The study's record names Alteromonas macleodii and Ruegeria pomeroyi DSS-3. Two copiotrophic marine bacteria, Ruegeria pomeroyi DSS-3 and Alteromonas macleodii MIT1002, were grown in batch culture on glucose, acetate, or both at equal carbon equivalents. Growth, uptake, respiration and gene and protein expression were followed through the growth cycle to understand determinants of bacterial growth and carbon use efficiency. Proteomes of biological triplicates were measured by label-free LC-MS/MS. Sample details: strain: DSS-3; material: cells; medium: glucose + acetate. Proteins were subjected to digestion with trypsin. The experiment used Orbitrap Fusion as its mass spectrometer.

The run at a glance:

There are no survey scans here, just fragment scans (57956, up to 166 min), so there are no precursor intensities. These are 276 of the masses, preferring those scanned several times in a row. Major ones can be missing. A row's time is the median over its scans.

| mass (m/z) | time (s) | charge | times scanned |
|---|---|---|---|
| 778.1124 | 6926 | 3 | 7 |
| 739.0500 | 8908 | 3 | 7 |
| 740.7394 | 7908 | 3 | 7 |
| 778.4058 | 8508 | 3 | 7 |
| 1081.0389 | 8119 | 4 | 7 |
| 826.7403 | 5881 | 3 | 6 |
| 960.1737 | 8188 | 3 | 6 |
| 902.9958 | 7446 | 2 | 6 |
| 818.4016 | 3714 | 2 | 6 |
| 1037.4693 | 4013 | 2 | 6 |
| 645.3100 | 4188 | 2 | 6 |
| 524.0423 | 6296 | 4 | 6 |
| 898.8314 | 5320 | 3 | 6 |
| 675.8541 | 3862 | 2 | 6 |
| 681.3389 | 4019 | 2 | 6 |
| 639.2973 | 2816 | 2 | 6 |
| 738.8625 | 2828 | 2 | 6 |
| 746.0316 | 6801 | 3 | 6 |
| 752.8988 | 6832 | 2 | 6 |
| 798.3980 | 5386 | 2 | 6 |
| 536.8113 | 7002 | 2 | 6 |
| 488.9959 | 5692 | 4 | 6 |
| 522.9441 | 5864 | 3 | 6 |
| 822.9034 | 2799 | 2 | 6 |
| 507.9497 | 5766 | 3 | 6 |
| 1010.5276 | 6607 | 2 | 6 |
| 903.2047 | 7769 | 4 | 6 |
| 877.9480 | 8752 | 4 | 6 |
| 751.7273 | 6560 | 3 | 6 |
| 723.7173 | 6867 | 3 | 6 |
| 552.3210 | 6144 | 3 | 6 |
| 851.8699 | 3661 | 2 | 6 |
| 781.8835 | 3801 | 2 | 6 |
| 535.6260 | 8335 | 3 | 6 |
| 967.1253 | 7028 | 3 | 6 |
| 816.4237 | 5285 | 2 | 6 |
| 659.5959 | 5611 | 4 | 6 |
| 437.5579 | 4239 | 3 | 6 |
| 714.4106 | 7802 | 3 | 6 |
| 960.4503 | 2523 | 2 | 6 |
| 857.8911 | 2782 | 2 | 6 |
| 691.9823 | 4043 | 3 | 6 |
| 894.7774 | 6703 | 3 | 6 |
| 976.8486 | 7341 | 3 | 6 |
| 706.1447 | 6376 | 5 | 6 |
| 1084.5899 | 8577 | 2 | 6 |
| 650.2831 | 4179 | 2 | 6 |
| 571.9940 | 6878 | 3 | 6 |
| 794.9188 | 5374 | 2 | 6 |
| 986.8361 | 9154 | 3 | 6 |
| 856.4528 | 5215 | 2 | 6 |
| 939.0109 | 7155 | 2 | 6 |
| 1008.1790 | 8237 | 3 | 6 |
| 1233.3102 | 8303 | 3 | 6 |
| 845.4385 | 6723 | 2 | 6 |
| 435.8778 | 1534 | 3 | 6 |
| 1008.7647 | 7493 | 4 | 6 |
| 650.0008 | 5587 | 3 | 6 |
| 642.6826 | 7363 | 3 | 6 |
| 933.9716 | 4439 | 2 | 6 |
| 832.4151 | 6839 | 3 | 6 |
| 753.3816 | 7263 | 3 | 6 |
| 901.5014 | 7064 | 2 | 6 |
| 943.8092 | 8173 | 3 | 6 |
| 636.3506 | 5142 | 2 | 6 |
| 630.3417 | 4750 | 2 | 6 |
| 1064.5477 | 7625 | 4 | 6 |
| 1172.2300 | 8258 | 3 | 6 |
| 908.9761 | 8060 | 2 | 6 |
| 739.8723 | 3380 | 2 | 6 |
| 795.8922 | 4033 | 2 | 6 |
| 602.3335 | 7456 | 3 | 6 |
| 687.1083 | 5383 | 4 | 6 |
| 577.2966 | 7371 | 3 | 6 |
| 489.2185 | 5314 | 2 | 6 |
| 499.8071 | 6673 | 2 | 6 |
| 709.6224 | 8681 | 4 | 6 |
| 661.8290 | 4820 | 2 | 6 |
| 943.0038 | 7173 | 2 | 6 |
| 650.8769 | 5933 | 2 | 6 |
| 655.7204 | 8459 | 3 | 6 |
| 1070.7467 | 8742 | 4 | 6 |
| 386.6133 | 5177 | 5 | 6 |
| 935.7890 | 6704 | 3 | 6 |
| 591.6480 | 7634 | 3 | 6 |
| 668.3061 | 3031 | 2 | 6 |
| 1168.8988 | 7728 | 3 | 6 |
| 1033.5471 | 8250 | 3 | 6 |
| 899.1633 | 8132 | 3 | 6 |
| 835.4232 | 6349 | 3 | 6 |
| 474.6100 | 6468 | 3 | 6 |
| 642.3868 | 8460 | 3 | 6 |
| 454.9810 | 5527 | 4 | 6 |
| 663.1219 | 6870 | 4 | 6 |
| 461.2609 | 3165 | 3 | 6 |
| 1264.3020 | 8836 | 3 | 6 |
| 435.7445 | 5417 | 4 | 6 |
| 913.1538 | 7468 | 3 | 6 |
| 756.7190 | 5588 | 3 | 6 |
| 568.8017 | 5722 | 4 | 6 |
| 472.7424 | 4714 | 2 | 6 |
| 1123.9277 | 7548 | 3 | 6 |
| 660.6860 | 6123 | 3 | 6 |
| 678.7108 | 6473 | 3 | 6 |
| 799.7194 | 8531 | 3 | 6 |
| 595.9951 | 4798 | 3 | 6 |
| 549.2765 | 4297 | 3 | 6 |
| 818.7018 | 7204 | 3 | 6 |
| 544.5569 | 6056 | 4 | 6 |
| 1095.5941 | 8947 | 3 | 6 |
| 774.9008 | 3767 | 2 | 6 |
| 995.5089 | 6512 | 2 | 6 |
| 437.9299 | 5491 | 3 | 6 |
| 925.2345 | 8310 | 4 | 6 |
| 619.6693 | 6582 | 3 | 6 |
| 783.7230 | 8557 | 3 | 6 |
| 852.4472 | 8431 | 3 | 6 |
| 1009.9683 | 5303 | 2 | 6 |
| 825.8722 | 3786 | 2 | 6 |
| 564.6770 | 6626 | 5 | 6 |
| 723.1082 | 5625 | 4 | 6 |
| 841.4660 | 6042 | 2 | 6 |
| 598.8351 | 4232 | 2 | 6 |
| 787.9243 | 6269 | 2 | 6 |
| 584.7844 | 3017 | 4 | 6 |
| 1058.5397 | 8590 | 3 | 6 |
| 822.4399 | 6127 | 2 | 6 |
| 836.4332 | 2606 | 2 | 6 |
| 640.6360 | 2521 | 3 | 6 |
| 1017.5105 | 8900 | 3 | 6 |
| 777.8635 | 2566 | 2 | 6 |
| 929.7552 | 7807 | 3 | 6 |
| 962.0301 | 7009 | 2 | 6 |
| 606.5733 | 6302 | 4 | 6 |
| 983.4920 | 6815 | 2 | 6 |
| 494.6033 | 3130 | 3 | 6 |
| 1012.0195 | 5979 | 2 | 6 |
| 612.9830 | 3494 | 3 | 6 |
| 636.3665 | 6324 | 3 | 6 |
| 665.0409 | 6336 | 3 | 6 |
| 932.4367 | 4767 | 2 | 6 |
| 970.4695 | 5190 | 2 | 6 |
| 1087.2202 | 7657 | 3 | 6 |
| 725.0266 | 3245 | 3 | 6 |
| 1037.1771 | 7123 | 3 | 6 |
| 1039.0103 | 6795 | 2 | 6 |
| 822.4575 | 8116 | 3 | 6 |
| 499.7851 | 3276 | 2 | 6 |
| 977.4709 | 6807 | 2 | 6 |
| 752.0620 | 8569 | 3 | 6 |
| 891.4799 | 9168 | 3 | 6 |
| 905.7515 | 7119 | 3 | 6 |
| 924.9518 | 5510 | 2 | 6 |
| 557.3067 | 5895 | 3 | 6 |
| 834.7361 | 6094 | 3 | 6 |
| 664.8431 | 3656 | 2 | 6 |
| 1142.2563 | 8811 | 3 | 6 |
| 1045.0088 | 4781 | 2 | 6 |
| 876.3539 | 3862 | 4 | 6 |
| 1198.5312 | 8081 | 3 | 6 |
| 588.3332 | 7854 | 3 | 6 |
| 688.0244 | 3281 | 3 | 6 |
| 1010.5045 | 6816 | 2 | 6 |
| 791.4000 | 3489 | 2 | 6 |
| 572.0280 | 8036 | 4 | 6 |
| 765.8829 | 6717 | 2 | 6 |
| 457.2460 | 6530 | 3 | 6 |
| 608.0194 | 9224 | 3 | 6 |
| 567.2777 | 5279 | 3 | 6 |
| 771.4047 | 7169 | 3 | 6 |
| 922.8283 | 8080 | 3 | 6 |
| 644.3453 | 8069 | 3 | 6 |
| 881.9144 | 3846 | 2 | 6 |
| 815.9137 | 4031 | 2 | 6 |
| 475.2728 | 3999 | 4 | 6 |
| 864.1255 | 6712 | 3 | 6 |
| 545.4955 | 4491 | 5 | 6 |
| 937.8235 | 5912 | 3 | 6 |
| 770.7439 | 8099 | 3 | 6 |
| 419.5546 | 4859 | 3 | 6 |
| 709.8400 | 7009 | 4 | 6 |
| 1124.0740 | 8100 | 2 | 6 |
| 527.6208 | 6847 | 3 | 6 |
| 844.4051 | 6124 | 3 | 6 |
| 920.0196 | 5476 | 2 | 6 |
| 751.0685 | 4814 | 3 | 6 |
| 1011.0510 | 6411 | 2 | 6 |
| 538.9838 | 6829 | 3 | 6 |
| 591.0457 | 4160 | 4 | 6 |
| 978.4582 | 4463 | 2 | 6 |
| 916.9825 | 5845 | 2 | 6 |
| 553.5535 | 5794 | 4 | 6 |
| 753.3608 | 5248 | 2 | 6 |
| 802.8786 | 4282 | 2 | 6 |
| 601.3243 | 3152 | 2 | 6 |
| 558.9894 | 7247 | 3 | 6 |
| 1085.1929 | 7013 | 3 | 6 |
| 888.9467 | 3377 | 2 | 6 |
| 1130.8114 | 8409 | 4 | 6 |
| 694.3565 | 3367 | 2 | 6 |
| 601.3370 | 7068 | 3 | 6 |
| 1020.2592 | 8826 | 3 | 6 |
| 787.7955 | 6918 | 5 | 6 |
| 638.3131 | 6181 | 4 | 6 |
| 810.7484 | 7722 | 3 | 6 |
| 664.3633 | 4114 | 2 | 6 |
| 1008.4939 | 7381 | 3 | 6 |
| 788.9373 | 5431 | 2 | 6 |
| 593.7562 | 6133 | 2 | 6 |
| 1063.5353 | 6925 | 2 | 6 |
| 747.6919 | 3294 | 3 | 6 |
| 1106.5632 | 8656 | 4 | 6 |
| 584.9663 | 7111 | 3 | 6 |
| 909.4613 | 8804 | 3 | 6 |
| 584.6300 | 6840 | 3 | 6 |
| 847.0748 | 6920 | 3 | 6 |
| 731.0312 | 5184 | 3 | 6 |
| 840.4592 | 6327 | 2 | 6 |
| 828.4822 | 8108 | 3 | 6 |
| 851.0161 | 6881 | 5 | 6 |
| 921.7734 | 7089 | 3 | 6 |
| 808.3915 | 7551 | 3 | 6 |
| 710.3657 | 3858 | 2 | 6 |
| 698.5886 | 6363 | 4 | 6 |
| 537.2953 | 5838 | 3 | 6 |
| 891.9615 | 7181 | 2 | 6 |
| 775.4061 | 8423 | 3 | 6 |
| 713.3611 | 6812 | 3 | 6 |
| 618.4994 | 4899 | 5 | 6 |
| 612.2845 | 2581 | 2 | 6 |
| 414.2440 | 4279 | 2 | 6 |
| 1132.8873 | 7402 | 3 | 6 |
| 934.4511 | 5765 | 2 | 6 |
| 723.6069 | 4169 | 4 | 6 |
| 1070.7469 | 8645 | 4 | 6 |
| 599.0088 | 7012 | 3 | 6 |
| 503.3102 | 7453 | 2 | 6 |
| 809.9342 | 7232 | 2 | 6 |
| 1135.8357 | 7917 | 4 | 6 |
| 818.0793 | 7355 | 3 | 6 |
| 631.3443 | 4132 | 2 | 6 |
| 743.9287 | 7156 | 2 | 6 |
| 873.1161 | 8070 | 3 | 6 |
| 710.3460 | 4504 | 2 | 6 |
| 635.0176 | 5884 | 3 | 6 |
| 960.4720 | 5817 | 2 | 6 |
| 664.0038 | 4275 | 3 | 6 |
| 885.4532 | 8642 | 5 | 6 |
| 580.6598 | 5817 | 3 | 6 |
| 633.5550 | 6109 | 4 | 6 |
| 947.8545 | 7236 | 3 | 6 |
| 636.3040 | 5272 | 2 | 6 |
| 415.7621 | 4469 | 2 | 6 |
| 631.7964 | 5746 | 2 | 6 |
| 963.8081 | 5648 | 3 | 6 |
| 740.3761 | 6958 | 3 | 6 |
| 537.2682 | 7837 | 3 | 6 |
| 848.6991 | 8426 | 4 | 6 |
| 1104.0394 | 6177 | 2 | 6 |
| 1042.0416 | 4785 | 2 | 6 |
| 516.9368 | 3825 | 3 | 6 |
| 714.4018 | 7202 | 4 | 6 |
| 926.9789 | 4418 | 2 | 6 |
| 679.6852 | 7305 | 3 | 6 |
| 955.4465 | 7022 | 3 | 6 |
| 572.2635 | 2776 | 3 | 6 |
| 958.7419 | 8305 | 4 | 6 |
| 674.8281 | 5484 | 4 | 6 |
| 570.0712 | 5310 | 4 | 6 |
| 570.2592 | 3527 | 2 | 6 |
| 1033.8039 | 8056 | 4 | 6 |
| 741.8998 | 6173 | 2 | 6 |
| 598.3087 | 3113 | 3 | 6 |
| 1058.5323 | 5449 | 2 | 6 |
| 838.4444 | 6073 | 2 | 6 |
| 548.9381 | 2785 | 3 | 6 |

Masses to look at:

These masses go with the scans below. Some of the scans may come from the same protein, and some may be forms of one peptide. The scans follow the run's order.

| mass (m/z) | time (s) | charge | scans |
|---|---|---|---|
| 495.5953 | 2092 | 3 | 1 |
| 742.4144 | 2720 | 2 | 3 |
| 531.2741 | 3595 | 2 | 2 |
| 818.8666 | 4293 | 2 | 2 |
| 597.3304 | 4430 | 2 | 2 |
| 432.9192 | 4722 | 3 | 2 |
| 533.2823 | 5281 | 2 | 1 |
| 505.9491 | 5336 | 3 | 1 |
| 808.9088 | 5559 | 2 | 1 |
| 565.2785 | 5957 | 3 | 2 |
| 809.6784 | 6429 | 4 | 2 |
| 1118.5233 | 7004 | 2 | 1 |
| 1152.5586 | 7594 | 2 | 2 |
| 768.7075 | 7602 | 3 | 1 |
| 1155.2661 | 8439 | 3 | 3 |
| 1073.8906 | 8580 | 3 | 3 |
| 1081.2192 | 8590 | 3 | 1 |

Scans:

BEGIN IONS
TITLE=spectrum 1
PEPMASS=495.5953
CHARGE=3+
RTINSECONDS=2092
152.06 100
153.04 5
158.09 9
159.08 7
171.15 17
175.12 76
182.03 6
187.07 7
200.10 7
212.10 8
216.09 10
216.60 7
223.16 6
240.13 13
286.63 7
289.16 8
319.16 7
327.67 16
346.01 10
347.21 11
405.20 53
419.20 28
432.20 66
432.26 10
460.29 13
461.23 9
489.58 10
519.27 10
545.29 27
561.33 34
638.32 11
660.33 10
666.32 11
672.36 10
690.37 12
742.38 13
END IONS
Peak identities: none
ID: no confident match

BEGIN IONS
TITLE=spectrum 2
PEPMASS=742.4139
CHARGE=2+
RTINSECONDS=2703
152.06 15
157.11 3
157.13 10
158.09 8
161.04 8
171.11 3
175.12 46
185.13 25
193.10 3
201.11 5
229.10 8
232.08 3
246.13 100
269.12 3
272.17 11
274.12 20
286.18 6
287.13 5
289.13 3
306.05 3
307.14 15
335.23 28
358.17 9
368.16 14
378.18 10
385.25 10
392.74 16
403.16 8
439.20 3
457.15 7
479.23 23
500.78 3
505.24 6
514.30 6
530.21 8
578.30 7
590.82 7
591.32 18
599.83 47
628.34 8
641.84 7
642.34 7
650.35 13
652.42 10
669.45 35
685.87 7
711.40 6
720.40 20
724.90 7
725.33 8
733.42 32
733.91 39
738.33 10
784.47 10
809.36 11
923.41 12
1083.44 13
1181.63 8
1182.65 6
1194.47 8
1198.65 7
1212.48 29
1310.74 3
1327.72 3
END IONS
Peak identities: 157.11 y1-H2O; 157.13 a2; 158.09 y1-NH3; 175.12 y1; 185.13 b2; 272.17 y2; 286.18 b3; 385.25 y3; 392.74 y6^2; 500.78 y8^2; 530.21 internal PTTDD; 590.82 y10-H2O^2; 591.32 y10-NH3^2; 599.83 y10^2; 641.84 y11-NH3^2; 642.34 y11-NH3^2 isotope; 650.35 y11^2; 669.45 y5; 685.87 y12^2; 1181.63 y10-NH3; 1198.65 y10
ID: LATPTTDDKRLPR - 99%
From: Tryptophan synthase alpha chain (trpA, Q5LV87)
Further peaks fit a co-eluting peptide: C[Carbamidomethyl]IEC[Carbamidomethyl]NAC[Carbamidomethyl]VTAC[Carbamidomethyl]K (2+, m/z 743.30): 274.12 b2; 307.14 y2; 378.18 y3; 403.16 b3; 479.23 y4; 578.30 y5; 738.33 y6; 809.36 y7; 1083.44 y9; 1212.48 y10

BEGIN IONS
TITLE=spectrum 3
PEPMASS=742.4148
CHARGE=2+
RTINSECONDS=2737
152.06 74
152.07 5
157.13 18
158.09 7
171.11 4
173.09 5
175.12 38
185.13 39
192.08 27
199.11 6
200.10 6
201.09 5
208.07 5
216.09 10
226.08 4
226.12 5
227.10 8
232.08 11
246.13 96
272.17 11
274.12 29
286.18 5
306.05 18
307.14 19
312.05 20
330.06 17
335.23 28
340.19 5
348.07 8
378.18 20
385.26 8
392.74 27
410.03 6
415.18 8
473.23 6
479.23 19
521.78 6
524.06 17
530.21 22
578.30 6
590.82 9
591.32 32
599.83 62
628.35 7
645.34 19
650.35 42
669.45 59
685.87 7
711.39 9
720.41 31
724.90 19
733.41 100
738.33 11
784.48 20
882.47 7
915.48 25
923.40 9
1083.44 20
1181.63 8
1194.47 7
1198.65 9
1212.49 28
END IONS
The same precursor as scan 2. The peaks in common include scan 2's y2, y3, y5, y6^2, y10, y10^2, y11^2 and y12^2.
Peak identities: 157.13 a2; 158.09 y1-NH3; 171.11 internal TP-CO; 173.09 internal AT; 175.12 y1; 185.13 b2; 199.11 internal TP; 272.17 y2; 286.18 b3; 385.26 y3; 392.74 y6^2; 415.18 internal PTTD; 530.21 internal PTTDD; 590.82 y10-H2O^2; 591.32 y10-NH3^2; 599.83 y10^2; 650.35 y11^2; 669.45 y5; 685.87 y12^2; 733.41 precursor-H2O^2; 784.48 y6; 1181.63 y10-NH3; 1198.65 y10
ID: LATPTTDDKRLPR - 99%
From: Tryptophan synthase alpha chain (trpA, Q5LV87)
Further peaks fit a co-eluting peptide: C[Carbamidomethyl]IEC[Carbamidomethyl]NAC[Carbamidomethyl]VTAC[Carbamidomethyl]K (2+, m/z 743.30): 274.12 b2; 307.14 y2; 378.18 y3; 479.23 y4; 578.30 y5; 738.33 y6; 1083.44 y9; 1212.49 y10

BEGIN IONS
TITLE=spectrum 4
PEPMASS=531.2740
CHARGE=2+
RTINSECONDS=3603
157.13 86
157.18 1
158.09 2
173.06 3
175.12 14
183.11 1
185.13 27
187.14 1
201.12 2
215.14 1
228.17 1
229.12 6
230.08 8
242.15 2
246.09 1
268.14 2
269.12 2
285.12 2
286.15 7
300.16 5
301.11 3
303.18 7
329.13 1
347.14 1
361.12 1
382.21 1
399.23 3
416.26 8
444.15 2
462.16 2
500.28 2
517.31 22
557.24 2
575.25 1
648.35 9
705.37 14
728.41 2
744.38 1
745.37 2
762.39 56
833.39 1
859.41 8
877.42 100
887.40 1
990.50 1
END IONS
Peak identities: 157.13 a2; 158.09 y1-NH3; 173.06 internal DG; 175.12 y1; 185.13 b2; 187.14 internal TL-CO; 201.12 internal LD-CO; 215.14 internal TL; 229.12 internal LD; 230.08 internal DGG; 242.15 internal LQ; 246.09 internal GGM; 286.15 y2-NH3; 300.16 b3; 303.18 y2; 347.14 internal GGMT; 361.12 internal DGGM; 399.23 y3-NH3; 416.26 y3; 500.28 y4-NH3; 517.31 y4; 648.35 y5; 705.37 y6; 744.38 y7-H2O; 745.37 y7-NH3; 762.39 y7; 859.41 y8-H2O; 877.42 y8; 990.50 y9
ID: ALDGGMTLQR - 99%
From: Tryptophan synthase alpha chain (trpA, Q5LV87)

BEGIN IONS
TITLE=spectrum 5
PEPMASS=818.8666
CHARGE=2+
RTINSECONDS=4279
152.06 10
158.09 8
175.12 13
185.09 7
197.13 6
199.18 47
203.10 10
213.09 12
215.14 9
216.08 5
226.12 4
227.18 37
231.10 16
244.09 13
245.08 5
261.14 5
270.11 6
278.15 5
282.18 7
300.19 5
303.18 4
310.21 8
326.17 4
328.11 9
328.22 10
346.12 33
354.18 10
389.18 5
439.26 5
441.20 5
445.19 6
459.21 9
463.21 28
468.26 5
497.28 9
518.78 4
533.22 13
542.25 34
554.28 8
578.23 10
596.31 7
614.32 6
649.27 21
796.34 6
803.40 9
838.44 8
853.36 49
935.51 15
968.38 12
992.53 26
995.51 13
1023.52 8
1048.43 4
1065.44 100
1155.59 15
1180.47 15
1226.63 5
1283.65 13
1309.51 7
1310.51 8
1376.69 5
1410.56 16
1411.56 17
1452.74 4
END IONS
Peak identities: 158.09 y1-NH3; 175.12 y1; 185.09 internal DP-CO; 197.13 internal LT-H2O; 199.18 a2; 203.10 internal TE-CO; 213.09 internal DP; 215.14 internal LT; 227.18 b2; 231.10 internal TE; 245.08 internal ED; 270.11 internal PDG; 303.18 y2; 310.21 b3-H2O; 328.11 internal DPD; 328.22 b3; 346.12 internal TED; 445.19 y3-H2O; 459.21 internal LTED; 463.21 y3; 533.22 y9^2; 554.28 b5-H2O; 578.23 y4; 649.27 y5; 796.34 y6; 853.36 y7; 968.38 y8; 1065.44 y9; 1180.47 y10; 1309.51 y11; 1310.51 y11 isotope; 1410.56 y12; 1411.56 y12 isotope
ID: ILTEDPDGFADC[Carbamidomethyl]QR - 99%
From: Cupin type-2 domain-containing protein (SPO2931, Q5LPB7)

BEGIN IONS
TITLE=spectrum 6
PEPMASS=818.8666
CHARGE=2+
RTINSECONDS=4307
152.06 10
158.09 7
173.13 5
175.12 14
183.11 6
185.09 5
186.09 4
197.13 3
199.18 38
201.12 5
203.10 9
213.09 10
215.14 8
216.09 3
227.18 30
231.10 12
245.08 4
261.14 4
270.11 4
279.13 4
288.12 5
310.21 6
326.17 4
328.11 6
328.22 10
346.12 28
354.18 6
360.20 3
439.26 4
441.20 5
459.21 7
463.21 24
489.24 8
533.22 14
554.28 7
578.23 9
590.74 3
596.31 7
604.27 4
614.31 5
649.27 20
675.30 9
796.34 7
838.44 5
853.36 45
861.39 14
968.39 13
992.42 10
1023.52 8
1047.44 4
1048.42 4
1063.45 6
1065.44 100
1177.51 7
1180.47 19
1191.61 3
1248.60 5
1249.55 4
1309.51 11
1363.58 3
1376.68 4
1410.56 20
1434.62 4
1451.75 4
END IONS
The same precursor as scan 5 and at about the same time. Recurring here: that scan's y6, y7, y8, y9, y9^2, y10, y11 and y12.
Peak identities: 158.09 y1-NH3; 175.12 y1; 185.09 internal DP-CO; 197.13 internal LT-H2O; 199.18 a2; 203.10 internal TE-CO; 213.09 internal DP; 215.14 internal LT; 227.18 b2; 231.10 internal TE; 245.08 internal ED; 270.11 internal PDG; 310.21 b3-H2O; 328.11 internal DPD; 328.22 b3; 346.12 internal TED; 439.26 b4-H2O; 459.21 internal LTED; 463.21 y3; 533.22 y9^2; 554.28 b5-H2O; 578.23 y4; 590.74 y10^2; 649.27 y5; 796.34 y6; 853.36 y7; 968.39 y8; 1048.42 y9-NH3; 1065.44 y9; 1180.47 y10; 1309.51 y11; 1410.56 y12
ID: ILTEDPDGFADC[Carbamidomethyl]QR - 99%
From: Cupin type-2 domain-containing protein (SPO2931, Q5LPB7)
Further peaks fit a co-eluting peptide: VTADANAMWADEANR (2+, m/z 817.86): 201.12 b2; 360.20 y3; 489.24 y4; 604.27 y5; 675.30 y6; 861.39 y7; 992.42 y8; 1177.51 y10; 1363.58 y12

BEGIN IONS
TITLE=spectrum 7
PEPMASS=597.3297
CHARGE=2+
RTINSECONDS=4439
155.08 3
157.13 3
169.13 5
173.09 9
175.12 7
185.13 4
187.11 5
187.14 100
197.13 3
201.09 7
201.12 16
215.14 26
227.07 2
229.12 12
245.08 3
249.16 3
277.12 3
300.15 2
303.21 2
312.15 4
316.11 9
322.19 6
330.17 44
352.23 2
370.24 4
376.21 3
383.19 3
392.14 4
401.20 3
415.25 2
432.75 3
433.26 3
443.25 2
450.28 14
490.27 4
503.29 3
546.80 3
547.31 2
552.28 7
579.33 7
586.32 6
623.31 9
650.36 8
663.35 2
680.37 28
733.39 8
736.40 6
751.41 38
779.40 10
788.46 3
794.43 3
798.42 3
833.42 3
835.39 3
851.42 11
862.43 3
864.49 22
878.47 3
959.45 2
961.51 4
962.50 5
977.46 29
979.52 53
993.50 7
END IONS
Peak identities: 155.08 internal AT-H2O; 157.13 internal LA-CO; 173.09 internal AT; 185.13 internal LA; 187.14 a2; 197.13 b2-H2O; 201.12 internal LD-CO; 215.14 b2; 229.12 internal LD; 277.12 internal EF; 300.15 internal DLA; 303.21 y2; 312.15 b3-H2O; 330.17 b3; 376.21 y6^2; 401.20 internal DLAT; 415.25 a4; 432.75 y7^2; 433.26 y3-NH3; 443.25 b4; 450.28 y3; 490.27 y8^2; 546.80 y9^2; 579.33 y4; 663.35 y5-NH3; 680.37 y5; 751.41 y6; 864.49 y7; 961.51 y8-H2O; 962.50 y8-NH3; 979.52 y8
ID: TLDLATEFRK - 99%
From: Tryptophan synthase alpha chain (trpA, Q5LV87)
Further peaks fit a co-eluting peptide: AEDVEFSLQR (2+, m/z 597.29): 175.12 y1; 201.09 b2; 316.11 b3; 503.29 y4; 650.36 y5; 779.40 y6; 878.47 y7; 993.50 y8

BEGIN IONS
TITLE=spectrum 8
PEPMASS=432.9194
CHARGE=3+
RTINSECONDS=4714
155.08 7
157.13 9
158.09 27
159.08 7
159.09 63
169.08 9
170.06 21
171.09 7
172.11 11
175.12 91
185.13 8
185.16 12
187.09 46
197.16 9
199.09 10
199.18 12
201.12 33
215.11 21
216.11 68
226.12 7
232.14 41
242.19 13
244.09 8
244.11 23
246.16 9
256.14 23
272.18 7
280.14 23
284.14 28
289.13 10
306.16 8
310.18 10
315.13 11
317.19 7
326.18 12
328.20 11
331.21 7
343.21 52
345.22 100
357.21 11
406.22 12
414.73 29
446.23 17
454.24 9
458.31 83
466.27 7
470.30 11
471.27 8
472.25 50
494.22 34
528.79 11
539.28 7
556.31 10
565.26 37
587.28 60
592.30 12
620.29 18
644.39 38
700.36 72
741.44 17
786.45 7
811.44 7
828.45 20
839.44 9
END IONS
Peak identities: 158.09 y1-NH3; 159.09 immonium W; 175.12 y1; 215.11 y2-NH3; 232.14 y2; 242.19 b2; 315.13 internal DQA; 328.20 y3-NH3; 345.22 y3; 357.21 b3; 458.31 y4; 539.28 b5-NH3; 556.31 b5; 644.39 y5; 741.44 y6; 811.44 a7; 839.44 b7
ID: LKDQAPWIIGR - 99%
From: Cupin type-2 domain-containing protein (SPO2931, Q5LPB7)
Further peaks fit a co-eluting peptide: GWDLKIDEPAR (3+, m/z 433.90): 246.16 y2; 343.21 y3; 472.25 y4; 587.28 y5; 700.36 y6; 828.45 y7

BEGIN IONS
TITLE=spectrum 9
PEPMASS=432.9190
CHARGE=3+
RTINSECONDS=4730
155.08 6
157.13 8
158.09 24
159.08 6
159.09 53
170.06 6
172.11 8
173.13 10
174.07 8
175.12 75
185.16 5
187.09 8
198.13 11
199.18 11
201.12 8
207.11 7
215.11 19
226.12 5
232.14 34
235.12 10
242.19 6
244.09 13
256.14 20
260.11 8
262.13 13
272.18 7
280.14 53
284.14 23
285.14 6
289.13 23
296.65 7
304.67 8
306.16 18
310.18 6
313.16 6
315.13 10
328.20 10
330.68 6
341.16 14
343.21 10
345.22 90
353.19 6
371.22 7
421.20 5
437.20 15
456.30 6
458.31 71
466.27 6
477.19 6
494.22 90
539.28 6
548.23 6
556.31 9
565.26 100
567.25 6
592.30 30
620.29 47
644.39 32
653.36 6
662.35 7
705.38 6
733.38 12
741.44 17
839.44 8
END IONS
The same precursor as scan 8 and at about the same time. Recurring here: that scan's b5, b7, y1, y2, y3, y4, y5 and y6.
Peak identities: 158.09 y1-NH3; 159.09 immonium W; 175.12 y1; 215.11 y2-NH3; 232.14 y2; 242.19 b2; 315.13 internal DQA; 328.20 y3-NH3; 345.22 y3; 371.22 y6^2; 458.31 y4; 556.31 b5; 644.39 y5; 653.36 b6; 741.44 y6; 839.44 b7
ID: LKDQAPWIIGR - 99%
From: Cupin type-2 domain-containing protein (SPO2931, Q5LPB7)
Further peaks fit a co-eluting peptide: AAHPGWIAGMMR (3+, m/z 433.21): 280.14 b3; 306.16 y2; 437.20 y3; 494.22 y4; 565.26 y5; 620.29 b6; 733.38 b7

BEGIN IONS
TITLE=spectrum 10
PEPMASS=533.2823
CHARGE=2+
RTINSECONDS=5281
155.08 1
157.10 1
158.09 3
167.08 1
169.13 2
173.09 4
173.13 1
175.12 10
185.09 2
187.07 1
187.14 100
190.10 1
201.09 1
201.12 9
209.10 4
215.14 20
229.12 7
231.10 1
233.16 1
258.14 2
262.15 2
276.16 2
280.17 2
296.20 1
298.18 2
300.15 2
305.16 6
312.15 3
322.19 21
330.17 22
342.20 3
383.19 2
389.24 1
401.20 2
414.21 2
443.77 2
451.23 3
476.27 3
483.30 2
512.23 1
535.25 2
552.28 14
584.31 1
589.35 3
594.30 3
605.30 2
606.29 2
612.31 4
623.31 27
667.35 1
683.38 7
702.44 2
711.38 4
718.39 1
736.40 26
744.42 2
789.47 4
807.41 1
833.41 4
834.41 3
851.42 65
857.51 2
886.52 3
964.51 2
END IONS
Against scan 7, this peptide measures about 128.09 Da lighter. Shared peaks include scan 7's b2 and b3. Shifted by that mass: scan 7's y2 to 175.12 (y1 here), y3 to 322.19 (y2 here), y4 to 451.23 (y3 here), y5 to 552.28 (y4 here), y6 to 623.31 (y5 here).
Peak identities: 155.08 internal AT-H2O; 158.09 y1-NH3; 173.09 internal AT; 175.12 y1; 187.14 a2; 201.12 internal LD-CO; 215.14 b2; 229.12 internal LD; 231.10 internal TE; 300.15 internal DLA; 305.16 y2-NH3; 322.19 y2; 330.17 b3; 401.20 internal DLAT; 451.23 y3; 535.25 y4-NH3; 552.28 y4; 605.30 y5-H2O; 606.29 y5-NH3; 623.31 y5; 718.39 y6-H2O; 736.40 y6; 833.41 y7-H2O; 851.42 y7; 964.51 y8
ID: TLDLATEFR - 99%
From: Tryptophan synthase alpha chain (trpA, Q5LV87)
Further peaks fit a co-eluting peptide: AEGRPTVPSLLSLEK (3+, m/z 532.97): 201.09 b2; 276.16 y2; 389.24 y3; 414.21 b4; 476.27 y4; 589.35 y5; 612.31 b6; 702.44 y6; 711.38 b7; 789.47 y7; 886.52 y8

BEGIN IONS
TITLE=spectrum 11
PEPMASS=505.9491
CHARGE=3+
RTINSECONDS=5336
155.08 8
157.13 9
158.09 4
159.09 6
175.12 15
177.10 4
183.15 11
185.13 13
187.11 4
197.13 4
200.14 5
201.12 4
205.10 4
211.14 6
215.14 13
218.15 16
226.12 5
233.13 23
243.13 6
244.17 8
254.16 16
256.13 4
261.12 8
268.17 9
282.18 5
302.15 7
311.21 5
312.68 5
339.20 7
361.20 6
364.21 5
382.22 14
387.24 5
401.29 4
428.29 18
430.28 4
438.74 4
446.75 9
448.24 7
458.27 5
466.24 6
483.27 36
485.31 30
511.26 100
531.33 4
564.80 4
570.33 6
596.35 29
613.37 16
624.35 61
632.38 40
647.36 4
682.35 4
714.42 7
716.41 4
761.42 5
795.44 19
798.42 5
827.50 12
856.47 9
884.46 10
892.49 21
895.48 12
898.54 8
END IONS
Peak identities: 155.08 internal GP; 157.13 internal LA-CO; 177.10 internal FG-CO; 183.15 internal LP-CO; 185.13 internal LA; 200.14 y2-H2O; 201.12 y2-NH3; 205.10 internal FG; 211.14 internal LP; 215.14 internal EL-CO; 218.15 y2; 226.12 internal PQ; 233.13 internal PY-CO; 243.13 internal EL; 254.16 b2; 256.13 b4^2; 261.12 internal PY; 268.17 internal GPL; 282.18 internal PLA; 302.15 internal FGP; 312.68 b5^2; 339.20 internal GPLA; 361.20 b6^2; 364.21 b3-H2O; 382.22 b3; 428.29 y4; 446.75 y8^2; 483.27 a4; 485.31 y5; 511.26 b4; 596.35 a5; 624.35 b5; 632.38 y6; 795.44 y7; 856.47 a7; 884.46 b7; 892.49 y8
ID: RPQELPYFGPLAK - 99%
From: Benzoyl-CoA oxygenase, A subunit (boxA, Q5LM61)

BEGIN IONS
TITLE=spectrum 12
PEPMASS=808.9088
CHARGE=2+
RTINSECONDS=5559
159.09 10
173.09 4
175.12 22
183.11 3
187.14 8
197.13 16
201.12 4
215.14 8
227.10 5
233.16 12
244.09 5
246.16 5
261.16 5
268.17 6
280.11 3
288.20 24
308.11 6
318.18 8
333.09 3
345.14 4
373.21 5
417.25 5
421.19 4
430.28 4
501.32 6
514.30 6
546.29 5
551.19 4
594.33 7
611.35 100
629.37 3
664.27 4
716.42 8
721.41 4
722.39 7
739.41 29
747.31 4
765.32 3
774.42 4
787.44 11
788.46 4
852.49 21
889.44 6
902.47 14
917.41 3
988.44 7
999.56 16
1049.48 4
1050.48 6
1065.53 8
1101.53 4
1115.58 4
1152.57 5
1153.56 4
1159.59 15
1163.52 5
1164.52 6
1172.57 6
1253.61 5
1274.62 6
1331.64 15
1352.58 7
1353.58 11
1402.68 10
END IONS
Peak identities: 173.09 internal TA; 175.12 y1; 187.14 a2; 197.13 b2-H2O; 215.14 b2; 227.10 internal PE; 233.16 internal FI-CO; 244.09 internal AGD; 261.16 internal FI; 268.17 b3-H2O; 280.11 internal C[Carbamidomethyl]F-CO; 288.20 y2; 308.11 internal C[Carbamidomethyl]F; 333.09 internal GDC[Carbamidomethyl]; 345.14 internal TAGD; 417.25 y3; 421.19 internal C[Carbamidomethyl]FI; 514.30 y4; 594.33 y5-NH3; 611.35 y5; 722.39 y6-NH3; 739.41 y6; 747.31 b7-H2O; 765.32 b7; 852.49 y7; 999.56 y8; 1159.59 y9; 1274.62 y10; 1331.64 y11; 1402.68 y12
ID: LTAGDC[Carbamidomethyl]FIQPPEIR - 99%
From: Cupin type-2 domain-containing protein (SPO2931, Q5LPB7)
Further peaks fit a co-eluting peptide: WDSATRAEALATSYDASQAALAR (3+, m/z 809.06): 246.16 y2; 430.28 y4; 501.32 y5; 629.37 y6; 787.44 y8; 902.47 y9; 917.41 b8; 988.44 b9; 1065.53 y10; 1101.53 b10; 1172.57 b11; 1253.61 y12

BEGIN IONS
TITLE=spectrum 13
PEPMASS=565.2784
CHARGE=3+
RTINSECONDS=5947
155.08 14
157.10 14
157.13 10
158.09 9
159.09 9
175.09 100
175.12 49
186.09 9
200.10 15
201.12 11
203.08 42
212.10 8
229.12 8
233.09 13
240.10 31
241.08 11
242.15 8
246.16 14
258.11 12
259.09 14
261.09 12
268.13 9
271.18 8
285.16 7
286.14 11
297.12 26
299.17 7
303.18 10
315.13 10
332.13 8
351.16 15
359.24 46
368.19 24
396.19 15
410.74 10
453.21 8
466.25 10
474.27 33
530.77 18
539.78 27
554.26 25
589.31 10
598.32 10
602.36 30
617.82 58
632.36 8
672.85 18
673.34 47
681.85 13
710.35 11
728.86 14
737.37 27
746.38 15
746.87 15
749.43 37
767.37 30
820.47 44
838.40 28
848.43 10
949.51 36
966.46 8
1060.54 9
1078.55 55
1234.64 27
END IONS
Peak identities: 157.10 internal GV; 158.09 y1-NH3; 175.09 a2; 175.12 y1; 186.09 internal QG; 203.08 b2; 233.09 internal ME-CO; 240.10 internal EQ-H2O; 241.08 internal EE-H2O; 246.16 y2; 258.11 internal EQ; 259.09 internal EE; 261.09 internal ME; 268.13 internal GVE-H2O; 285.16 internal QGV; 286.14 internal GVE; 297.12 internal EQG-H2O; 315.13 internal EQG; 332.13 b3; 359.24 y3; 410.74 y7^2; 466.25 y8-H2O^2; 474.27 y4; 530.77 y9-H2O^2; 539.78 y9^2; 589.31 y10^2; 602.36 y5; 617.82 y11^2; 672.85 y12-H2O^2; 673.34 y12-NH3^2; 681.85 y12^2; 737.37 y13-H2O^2; 746.38 y13^2; 746.87 y13^2 isotope; 749.43 y6; 820.47 y7; 949.51 y8; 1060.54 y9-H2O; 1078.55 y9; 1234.64 y11
ID: AMEQGVEEAFKDIAR - 99%
From: Benzoyl-CoA oxygenase, A subunit (boxA, Q5LM61)

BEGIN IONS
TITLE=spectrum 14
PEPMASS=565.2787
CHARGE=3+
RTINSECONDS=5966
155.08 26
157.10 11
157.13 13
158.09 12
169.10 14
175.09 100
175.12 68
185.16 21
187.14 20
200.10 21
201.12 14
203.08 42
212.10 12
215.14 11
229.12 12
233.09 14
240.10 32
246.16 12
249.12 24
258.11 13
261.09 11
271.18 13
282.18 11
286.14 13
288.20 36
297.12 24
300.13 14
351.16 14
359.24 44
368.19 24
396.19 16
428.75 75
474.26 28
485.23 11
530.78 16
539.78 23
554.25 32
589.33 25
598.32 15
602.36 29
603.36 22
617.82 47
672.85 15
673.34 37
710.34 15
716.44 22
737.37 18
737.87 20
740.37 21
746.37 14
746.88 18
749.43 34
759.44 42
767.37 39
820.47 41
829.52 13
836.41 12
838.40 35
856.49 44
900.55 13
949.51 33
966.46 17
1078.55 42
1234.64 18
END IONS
Same precursor as scan 13 and at about the same time. The peaks in common include that scan's y6, y7, y8, y9, y9^2, y11, y11^2 and y13^2.
Peak identities: 157.10 internal GV; 158.09 y1-NH3; 175.09 a2; 175.12 y1; 201.12 internal VE-CO; 203.08 b2; 229.12 internal VE; 233.09 internal ME-CO; 240.10 internal EQ-H2O; 246.16 y2; 258.11 internal EQ; 261.09 internal ME; 286.14 internal GVE; 359.24 y3; 530.78 y9-H2O^2; 539.78 y9^2; 602.36 y5; 617.82 y11^2; 672.85 y12-H2O^2; 673.34 y12-NH3^2; 737.37 y13-H2O^2; 737.87 y13-H2O^2 isotope; 746.37 y13^2; 746.88 y13^2 isotope; 749.43 y6; 820.47 y7; 949.51 y8; 1078.55 y9; 1234.64 y11
ID: AMEQGVEEAFKDIAR - 99%
From: Benzoyl-CoA oxygenase, A subunit (boxA, Q5LM61)

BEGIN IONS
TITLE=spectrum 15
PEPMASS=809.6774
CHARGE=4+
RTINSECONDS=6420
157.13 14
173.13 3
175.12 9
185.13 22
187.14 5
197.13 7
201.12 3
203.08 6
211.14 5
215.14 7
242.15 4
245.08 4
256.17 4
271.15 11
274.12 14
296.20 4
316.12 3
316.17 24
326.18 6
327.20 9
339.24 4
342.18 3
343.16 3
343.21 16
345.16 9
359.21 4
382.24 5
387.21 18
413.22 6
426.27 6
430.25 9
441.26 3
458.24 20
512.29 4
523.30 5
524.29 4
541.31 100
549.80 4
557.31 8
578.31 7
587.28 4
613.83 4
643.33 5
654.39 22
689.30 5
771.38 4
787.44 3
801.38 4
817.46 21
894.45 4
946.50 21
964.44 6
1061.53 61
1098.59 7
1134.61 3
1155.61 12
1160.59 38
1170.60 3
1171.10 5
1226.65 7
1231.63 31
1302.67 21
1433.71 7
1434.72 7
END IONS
Peak identities: 175.12 y1; 187.14 a2; 197.13 b2-H2O; 215.14 b2; 296.20 b3-H2O; 549.80 y9^2; 578.31 y10^2; 613.83 y11^2; 771.38 y14^2; 787.44 y6; 894.45 y16^2; 1098.59 y9; 1155.61 y10; 1170.60 y21^2; 1171.10 y21^2 isotope; 1226.65 y11
ID: LTVGADPLKPQVEVFVDEAAGPDVEQKVQR picked at isotope +1 - 90%
From: Helicase, putative (SPO1417, Q5LTJ7)
Further peaks fit a co-eluting peptide: ALMAAVDEYIPTPAR (2+, m/z 809.42): 185.13 b2; 316.17 b3; 343.21 y3; 387.21 b4; 458.24 b5; 541.31 y5; 557.31 b6; 654.39 y6; 801.38 b8; 817.46 y7; 946.50 y8; 964.44 b9; 1061.53 y9; 1160.59 y10; 1231.63 y11; 1302.67 y12; 1433.71 y13

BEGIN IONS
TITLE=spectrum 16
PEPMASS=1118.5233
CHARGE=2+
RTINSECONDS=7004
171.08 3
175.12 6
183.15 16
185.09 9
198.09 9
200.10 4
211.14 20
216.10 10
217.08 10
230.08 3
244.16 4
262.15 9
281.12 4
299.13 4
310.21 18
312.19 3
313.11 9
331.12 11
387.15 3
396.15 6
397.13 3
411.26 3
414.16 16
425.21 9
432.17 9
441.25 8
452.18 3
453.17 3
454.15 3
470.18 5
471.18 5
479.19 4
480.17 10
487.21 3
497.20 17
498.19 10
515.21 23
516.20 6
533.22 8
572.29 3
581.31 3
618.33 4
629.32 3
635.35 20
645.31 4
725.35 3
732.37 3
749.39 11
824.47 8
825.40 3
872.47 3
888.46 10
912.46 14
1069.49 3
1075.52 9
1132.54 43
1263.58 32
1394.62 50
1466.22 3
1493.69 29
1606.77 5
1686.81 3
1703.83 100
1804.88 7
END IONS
Peak identities: 175.12 y1; 183.15 internal PI-CO; 198.09 internal NT-H2O; 211.14 internal PI; 216.10 internal NT; 217.08 b2; 230.08 internal DN; 262.15 y2; 310.21 internal PIV; 312.19 internal TPI; 313.11 b3-H2O; 331.12 b3; 411.26 internal TPIV; 414.16 b4-H2O; 425.21 y3; 432.17 b4; 441.25 internal PIVM; 515.21 b5-H2O; 533.22 b5; 572.29 internal PIVMM; 618.33 y5-NH3; 635.35 y5; 725.35 b7-H2O; 732.37 y6-NH3; 749.39 y6; 825.40 b8-NH3; 912.46 y7; 1075.52 y8; 1132.54 y9; 1263.58 y10; 1394.62 y11; 1493.69 y12; 1606.77 y13; 1686.81 y14-NH3; 1703.83 y14; 1804.88 y15
ID: TDNTTPIVMMGYYNPIYSR - 99%
From: Tryptophan synthase alpha chain (trpA, Q5LV87)

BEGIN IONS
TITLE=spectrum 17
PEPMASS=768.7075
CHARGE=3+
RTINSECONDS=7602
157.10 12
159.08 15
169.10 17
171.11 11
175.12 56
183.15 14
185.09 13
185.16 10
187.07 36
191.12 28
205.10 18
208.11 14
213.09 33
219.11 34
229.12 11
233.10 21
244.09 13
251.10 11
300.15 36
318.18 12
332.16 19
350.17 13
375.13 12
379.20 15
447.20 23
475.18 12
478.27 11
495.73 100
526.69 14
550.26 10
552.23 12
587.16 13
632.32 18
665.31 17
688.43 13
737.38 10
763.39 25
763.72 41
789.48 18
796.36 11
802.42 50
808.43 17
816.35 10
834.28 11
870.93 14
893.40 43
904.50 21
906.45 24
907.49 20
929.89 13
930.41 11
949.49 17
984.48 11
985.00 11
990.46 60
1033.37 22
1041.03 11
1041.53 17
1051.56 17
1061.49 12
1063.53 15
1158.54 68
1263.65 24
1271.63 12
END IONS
Peak identities: 191.12 a2; 219.11 b2; 318.18 b3; 550.26 b5-H2O; 632.32 y11^2; 688.43 y6; 789.48 y7; 904.50 y8; 1051.56 y9; 1263.65 y11
ID: AFVSYVMAGDPDFDTSLELVK - 90%
From: Tryptophan synthase alpha chain (trpA, Q5LV87)

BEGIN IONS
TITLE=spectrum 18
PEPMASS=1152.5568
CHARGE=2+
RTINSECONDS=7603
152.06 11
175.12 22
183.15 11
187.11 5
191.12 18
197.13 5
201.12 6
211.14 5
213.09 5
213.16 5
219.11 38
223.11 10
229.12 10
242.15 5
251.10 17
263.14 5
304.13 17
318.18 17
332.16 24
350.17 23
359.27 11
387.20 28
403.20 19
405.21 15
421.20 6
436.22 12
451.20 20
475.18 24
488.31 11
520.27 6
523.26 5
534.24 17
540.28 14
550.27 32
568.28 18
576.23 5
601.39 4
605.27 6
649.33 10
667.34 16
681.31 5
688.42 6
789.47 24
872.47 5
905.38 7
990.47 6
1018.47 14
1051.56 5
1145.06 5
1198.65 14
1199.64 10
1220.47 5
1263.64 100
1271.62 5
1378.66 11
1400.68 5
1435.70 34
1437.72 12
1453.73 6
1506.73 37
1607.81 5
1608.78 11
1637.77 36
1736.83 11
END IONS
Same neutral mass as scan 17, at another charge and at about the same time. The peaks in common include scan 17's b2, b3, y6, y7, y9 and y11.
Peak identities: 187.11 internal VS; 191.12 a2; 201.12 internal SL; 213.09 internal DP; 213.16 internal LV; 219.11 b2; 223.11 internal SY-CO; 251.10 internal SY; 263.14 internal YV; 318.18 b3; 332.16 internal VSY-H2O; 350.17 internal VSY; 359.27 y3; 387.20 b4-H2O; 405.21 b4; 475.18 internal DPDF; 488.31 y4; 540.28 a5; 550.27 b5-H2O; 568.28 b5; 576.23 internal PDFDT; 601.39 y5; 667.34 b6; 688.42 y6; 789.47 y7; 1051.56 y9; 1263.64 y11; 1378.66 y12; 1435.70 y13; 1506.73 y14; 1637.77 y15; 1736.83 y16
ID: AFVSYVMAGDPDFDTSLELVK - 99%
From: Tryptophan synthase alpha chain (trpA, Q5LV87)

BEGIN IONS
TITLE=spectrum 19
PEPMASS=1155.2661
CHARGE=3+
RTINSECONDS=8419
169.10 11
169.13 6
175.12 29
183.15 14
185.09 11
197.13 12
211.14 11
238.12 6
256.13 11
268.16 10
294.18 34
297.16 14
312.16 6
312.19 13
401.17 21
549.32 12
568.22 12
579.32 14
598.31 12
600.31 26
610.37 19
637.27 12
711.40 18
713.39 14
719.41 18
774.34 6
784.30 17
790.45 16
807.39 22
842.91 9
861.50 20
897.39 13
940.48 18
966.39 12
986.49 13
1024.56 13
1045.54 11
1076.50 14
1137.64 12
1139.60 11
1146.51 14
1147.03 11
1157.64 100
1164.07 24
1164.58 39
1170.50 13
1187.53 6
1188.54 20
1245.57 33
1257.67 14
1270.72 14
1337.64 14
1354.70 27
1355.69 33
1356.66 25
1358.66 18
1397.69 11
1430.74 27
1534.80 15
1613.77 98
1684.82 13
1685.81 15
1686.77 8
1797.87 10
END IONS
Peak identities: 175.12 y1; 297.16 internal PAQ; 549.32 y4; 568.22 internal PPEED; 579.32 y11^2; 598.31 b7; 711.40 b8; 719.41 y6; 790.45 y7; 861.50 y8; 1024.56 b11; 1137.64 b12; 1157.64 y11; 1164.07 y21^2; 1164.58 y21^2 isotope; 1270.72 y12; 1430.74 y13
ID: AAGIDGLIVVDLPPEEDSELC[Carbamidomethyl]LPAQAAGLNFIR - 90%
From: Tryptophan synthase alpha chain (trpA, Q5LV87)

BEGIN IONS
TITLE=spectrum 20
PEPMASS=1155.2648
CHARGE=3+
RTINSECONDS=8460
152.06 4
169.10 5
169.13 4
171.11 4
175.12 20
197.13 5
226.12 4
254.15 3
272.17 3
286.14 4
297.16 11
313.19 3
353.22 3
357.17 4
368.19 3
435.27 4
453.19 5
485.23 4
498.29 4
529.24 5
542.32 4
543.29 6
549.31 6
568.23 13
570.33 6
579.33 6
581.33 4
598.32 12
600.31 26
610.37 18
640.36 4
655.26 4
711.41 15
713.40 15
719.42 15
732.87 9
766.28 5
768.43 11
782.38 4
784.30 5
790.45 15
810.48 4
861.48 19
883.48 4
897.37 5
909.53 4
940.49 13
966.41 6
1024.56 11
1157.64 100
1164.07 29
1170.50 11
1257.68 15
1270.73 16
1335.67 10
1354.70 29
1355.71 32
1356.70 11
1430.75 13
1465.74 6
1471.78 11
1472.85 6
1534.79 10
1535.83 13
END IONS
The same precursor as scan 19. Shared peaks include scan 19's y6, y7, y8, y11, y11^2, y12, y13 and y21^2.
Peak identities: 169.10 internal PA; 171.11 internal GI; 175.12 y1; 286.14 internal GID; 297.16 internal PAQ; 313.19 b4; 368.19 internal PAQA; 435.27 y3; 453.19 internal PPEE; 485.23 b6; 549.31 y4; 568.23 internal PPEED; 579.33 y11^2; 598.32 b7; 655.26 internal PPEEDS; 711.41 b8; 719.42 y6; 790.45 y7; 810.48 b9; 861.48 y8; 909.53 b10; 1024.56 b11; 1157.64 y11; 1164.07 y21^2; 1270.73 y12; 1430.75 y13
ID: AAGIDGLIVVDLPPEEDSELC[Carbamidomethyl]LPAQAAGLNFIR - 99%
From: Tryptophan synthase alpha chain (trpA, Q5LV87)

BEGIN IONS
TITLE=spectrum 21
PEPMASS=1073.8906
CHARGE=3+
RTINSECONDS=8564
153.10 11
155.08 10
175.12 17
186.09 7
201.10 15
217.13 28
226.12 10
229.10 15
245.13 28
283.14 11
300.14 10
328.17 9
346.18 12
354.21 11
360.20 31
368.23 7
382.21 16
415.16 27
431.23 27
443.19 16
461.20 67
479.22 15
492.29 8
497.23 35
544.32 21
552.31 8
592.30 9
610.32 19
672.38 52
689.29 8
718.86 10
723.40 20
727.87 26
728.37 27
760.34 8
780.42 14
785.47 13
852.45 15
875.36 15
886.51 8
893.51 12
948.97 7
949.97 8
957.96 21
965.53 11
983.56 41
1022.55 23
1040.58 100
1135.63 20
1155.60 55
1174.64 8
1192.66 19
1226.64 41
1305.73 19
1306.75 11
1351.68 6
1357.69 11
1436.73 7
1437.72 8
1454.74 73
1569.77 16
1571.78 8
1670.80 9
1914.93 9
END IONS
Peak identities: 153.10 b2-H2O; 155.08 internal PG; 175.12 y1; 186.09 internal GQ; 201.10 internal PM-CO; 217.13 internal PF-CO; 226.12 internal PGA; 229.10 internal PM; 245.13 internal PF; 283.14 internal PGAG; 300.14 internal PMA; 328.17 internal PFT-H2O; 346.18 internal PFT; 360.20 y3; 382.21 internal PGAGV; 415.16 internal DPMA; 431.23 y4; 461.20 internal PFTD; 492.29 y9^2; 497.23 internal PGAGVD; 544.32 y5; 552.31 b7; 672.38 y6; 689.29 internal PFTDPM; 718.86 y14-H2O^2; 727.87 y14^2; 728.37 y14^2 isotope; 780.42 b9; 785.47 y7; 886.51 y8; 893.51 b10; 948.97 y18-H2O^2; 957.96 y18^2; 983.56 y9; 1022.55 b11; 1040.58 y10; 1135.63 b12; 1155.60 y11; 1174.64 b13-H2O; 1192.66 b13; 1226.64 y12; 1305.73 b14; 1357.69 y13; 1436.73 y14-H2O; 1437.72 y14-NH3; 1454.74 y14; 1569.77 y15; 1670.80 y16; 1914.93 y18
ID: GLPGAGVDIIELGLPFTDPMADGPTIQLAGQR - 99%
From: Tryptophan synthase alpha chain (trpA, Q5LV87)

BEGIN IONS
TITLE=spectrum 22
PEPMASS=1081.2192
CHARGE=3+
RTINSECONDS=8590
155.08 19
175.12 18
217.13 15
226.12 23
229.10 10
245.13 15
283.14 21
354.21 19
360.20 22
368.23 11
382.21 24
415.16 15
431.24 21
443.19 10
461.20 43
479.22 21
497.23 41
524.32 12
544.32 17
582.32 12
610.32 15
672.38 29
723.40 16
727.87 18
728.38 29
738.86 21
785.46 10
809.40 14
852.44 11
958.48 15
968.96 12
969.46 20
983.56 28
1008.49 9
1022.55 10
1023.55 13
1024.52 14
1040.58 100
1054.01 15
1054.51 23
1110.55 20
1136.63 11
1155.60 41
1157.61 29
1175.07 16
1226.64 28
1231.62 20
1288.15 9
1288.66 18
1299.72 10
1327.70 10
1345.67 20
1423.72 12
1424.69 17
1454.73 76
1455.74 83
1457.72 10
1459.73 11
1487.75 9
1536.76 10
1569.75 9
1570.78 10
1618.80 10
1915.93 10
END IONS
Peak identities: none
ID: unassigned

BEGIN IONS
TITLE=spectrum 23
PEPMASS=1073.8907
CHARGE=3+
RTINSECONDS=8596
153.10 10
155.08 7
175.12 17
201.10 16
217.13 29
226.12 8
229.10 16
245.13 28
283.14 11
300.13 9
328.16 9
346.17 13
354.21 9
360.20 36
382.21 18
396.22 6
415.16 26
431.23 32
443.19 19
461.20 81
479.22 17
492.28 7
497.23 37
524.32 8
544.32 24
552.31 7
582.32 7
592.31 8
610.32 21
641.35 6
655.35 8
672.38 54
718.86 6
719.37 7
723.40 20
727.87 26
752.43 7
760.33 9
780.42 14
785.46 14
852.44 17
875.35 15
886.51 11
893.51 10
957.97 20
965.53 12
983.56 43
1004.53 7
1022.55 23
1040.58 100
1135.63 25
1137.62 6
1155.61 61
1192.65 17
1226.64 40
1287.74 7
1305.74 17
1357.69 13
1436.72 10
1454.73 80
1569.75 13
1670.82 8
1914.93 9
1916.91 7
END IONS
Same precursor as scan 21. The peaks in common include that scan's y12, y13, y14, y14^2, y15, y16, y18 and y18^2.
Peak identities: 153.10 b2-H2O; 155.08 internal PG; 175.12 y1; 201.10 internal PM-CO; 217.13 internal PF-CO; 226.12 internal PGA; 229.10 internal PM; 245.13 internal PF; 283.14 internal PGAG; 328.16 internal PFT-H2O; 346.17 internal PFT; 360.20 y3; 382.21 internal PGAGV; 396.22 b5; 415.16 internal DPMA; 431.23 y4; 461.20 internal PFTD; 492.28 y9^2; 497.23 internal PGAGVD; 524.32 a7; 544.32 y5; 552.31 b7; 655.35 y6-NH3; 672.38 y6; 718.86 y14-H2O^2; 719.37 y14-H2O^2 isotope; 727.87 y14^2; 752.43 a9; 780.42 b9; 785.46 y7; 886.51 y8; 893.51 b10; 957.97 y18^2; 983.56 y9; 1004.53 b11-H2O; 1022.55 b11; 1040.58 y10; 1135.63 b12; 1155.61 y11; 1192.65 b13; 1226.64 y12; 1305.74 b14; 1357.69 y13; 1436.72 y14-H2O; 1454.73 y14; 1569.75 y15; 1670.82 y16; 1914.93 y18
ID: GLPGAGVDIIELGLPFTDPMADGPTIQLAGQR - 99%
From: Tryptophan synthase alpha chain (trpA, Q5LV87)

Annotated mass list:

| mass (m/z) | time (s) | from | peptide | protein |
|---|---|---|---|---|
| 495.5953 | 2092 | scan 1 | unknown | - |
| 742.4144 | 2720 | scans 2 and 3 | LATPTTDDKRLPR | trpA |
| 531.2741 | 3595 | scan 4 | ALDGGMTLQR | trpA |
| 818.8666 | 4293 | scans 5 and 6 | ILTEDPDGFADC[Carbamidomethyl]QR | Cupin type-2 domain-containing protein (Q5LPB7) |
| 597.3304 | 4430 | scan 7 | TLDLATEFRK | trpA |
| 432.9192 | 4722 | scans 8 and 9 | LKDQAPWIIGR | Cupin type-2 domain-containing protein (Q5LPB7) |
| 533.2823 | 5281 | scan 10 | TLDLATEFR | trpA |
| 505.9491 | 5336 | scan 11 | RPQELPYFGPLAK | boxA |
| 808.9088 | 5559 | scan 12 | LTAGDC[Carbamidomethyl]FIQPPEIR | Cupin type-2 domain-containing protein (Q5LPB7) |
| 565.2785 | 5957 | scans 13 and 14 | AMEQGVEEAFKDIAR | boxA |
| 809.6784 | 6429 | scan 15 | LTVGADPLKPQVEVFVDEAAGPDVEQKVQR picked at isotope +1 | Helicase, putative (Q5LTJ7) |
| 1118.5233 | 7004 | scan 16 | TDNTTPIVMMGYYNPIYSR | trpA |
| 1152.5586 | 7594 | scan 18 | AFVSYVMAGDPDFDTSLELVK | trpA |
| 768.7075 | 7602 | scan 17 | AFVSYVMAGDPDFDTSLELVK | trpA |
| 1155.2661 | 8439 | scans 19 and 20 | AAGIDGLIVVDLPPEEDSELC[Carbamidomethyl]LPAQAAGLNFIR | trpA |
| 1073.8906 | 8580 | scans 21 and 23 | GLPGAGVDIIELGLPFTDPMADGPTIQLAGQR | trpA |
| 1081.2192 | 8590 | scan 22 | unknown | - |

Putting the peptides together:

- Scans 2, 3, 4, 7, 10, 16, 17, 18, 19, 20, 21 and 23: 8 peptides of Tryptophan synthase alpha chain (trpA, Q5LV87). These scans cover residues 18-109 and 120-165 of its 263 residues.
- Scans 5, 6, 8, 9 and 12: 3 peptides of Cupin type-2 domain-containing protein (SPO2931, Q5LPB7). These scans cover residues 99-112, 145-155 and 219-232 of its 394 residues.
- Scans 11, 13 and 14: 2 peptides of Benzoyl-CoA oxygenase, A subunit (boxA, Q5LM61). These scans cover residues 270-282 and 334-348 of its 372 residues.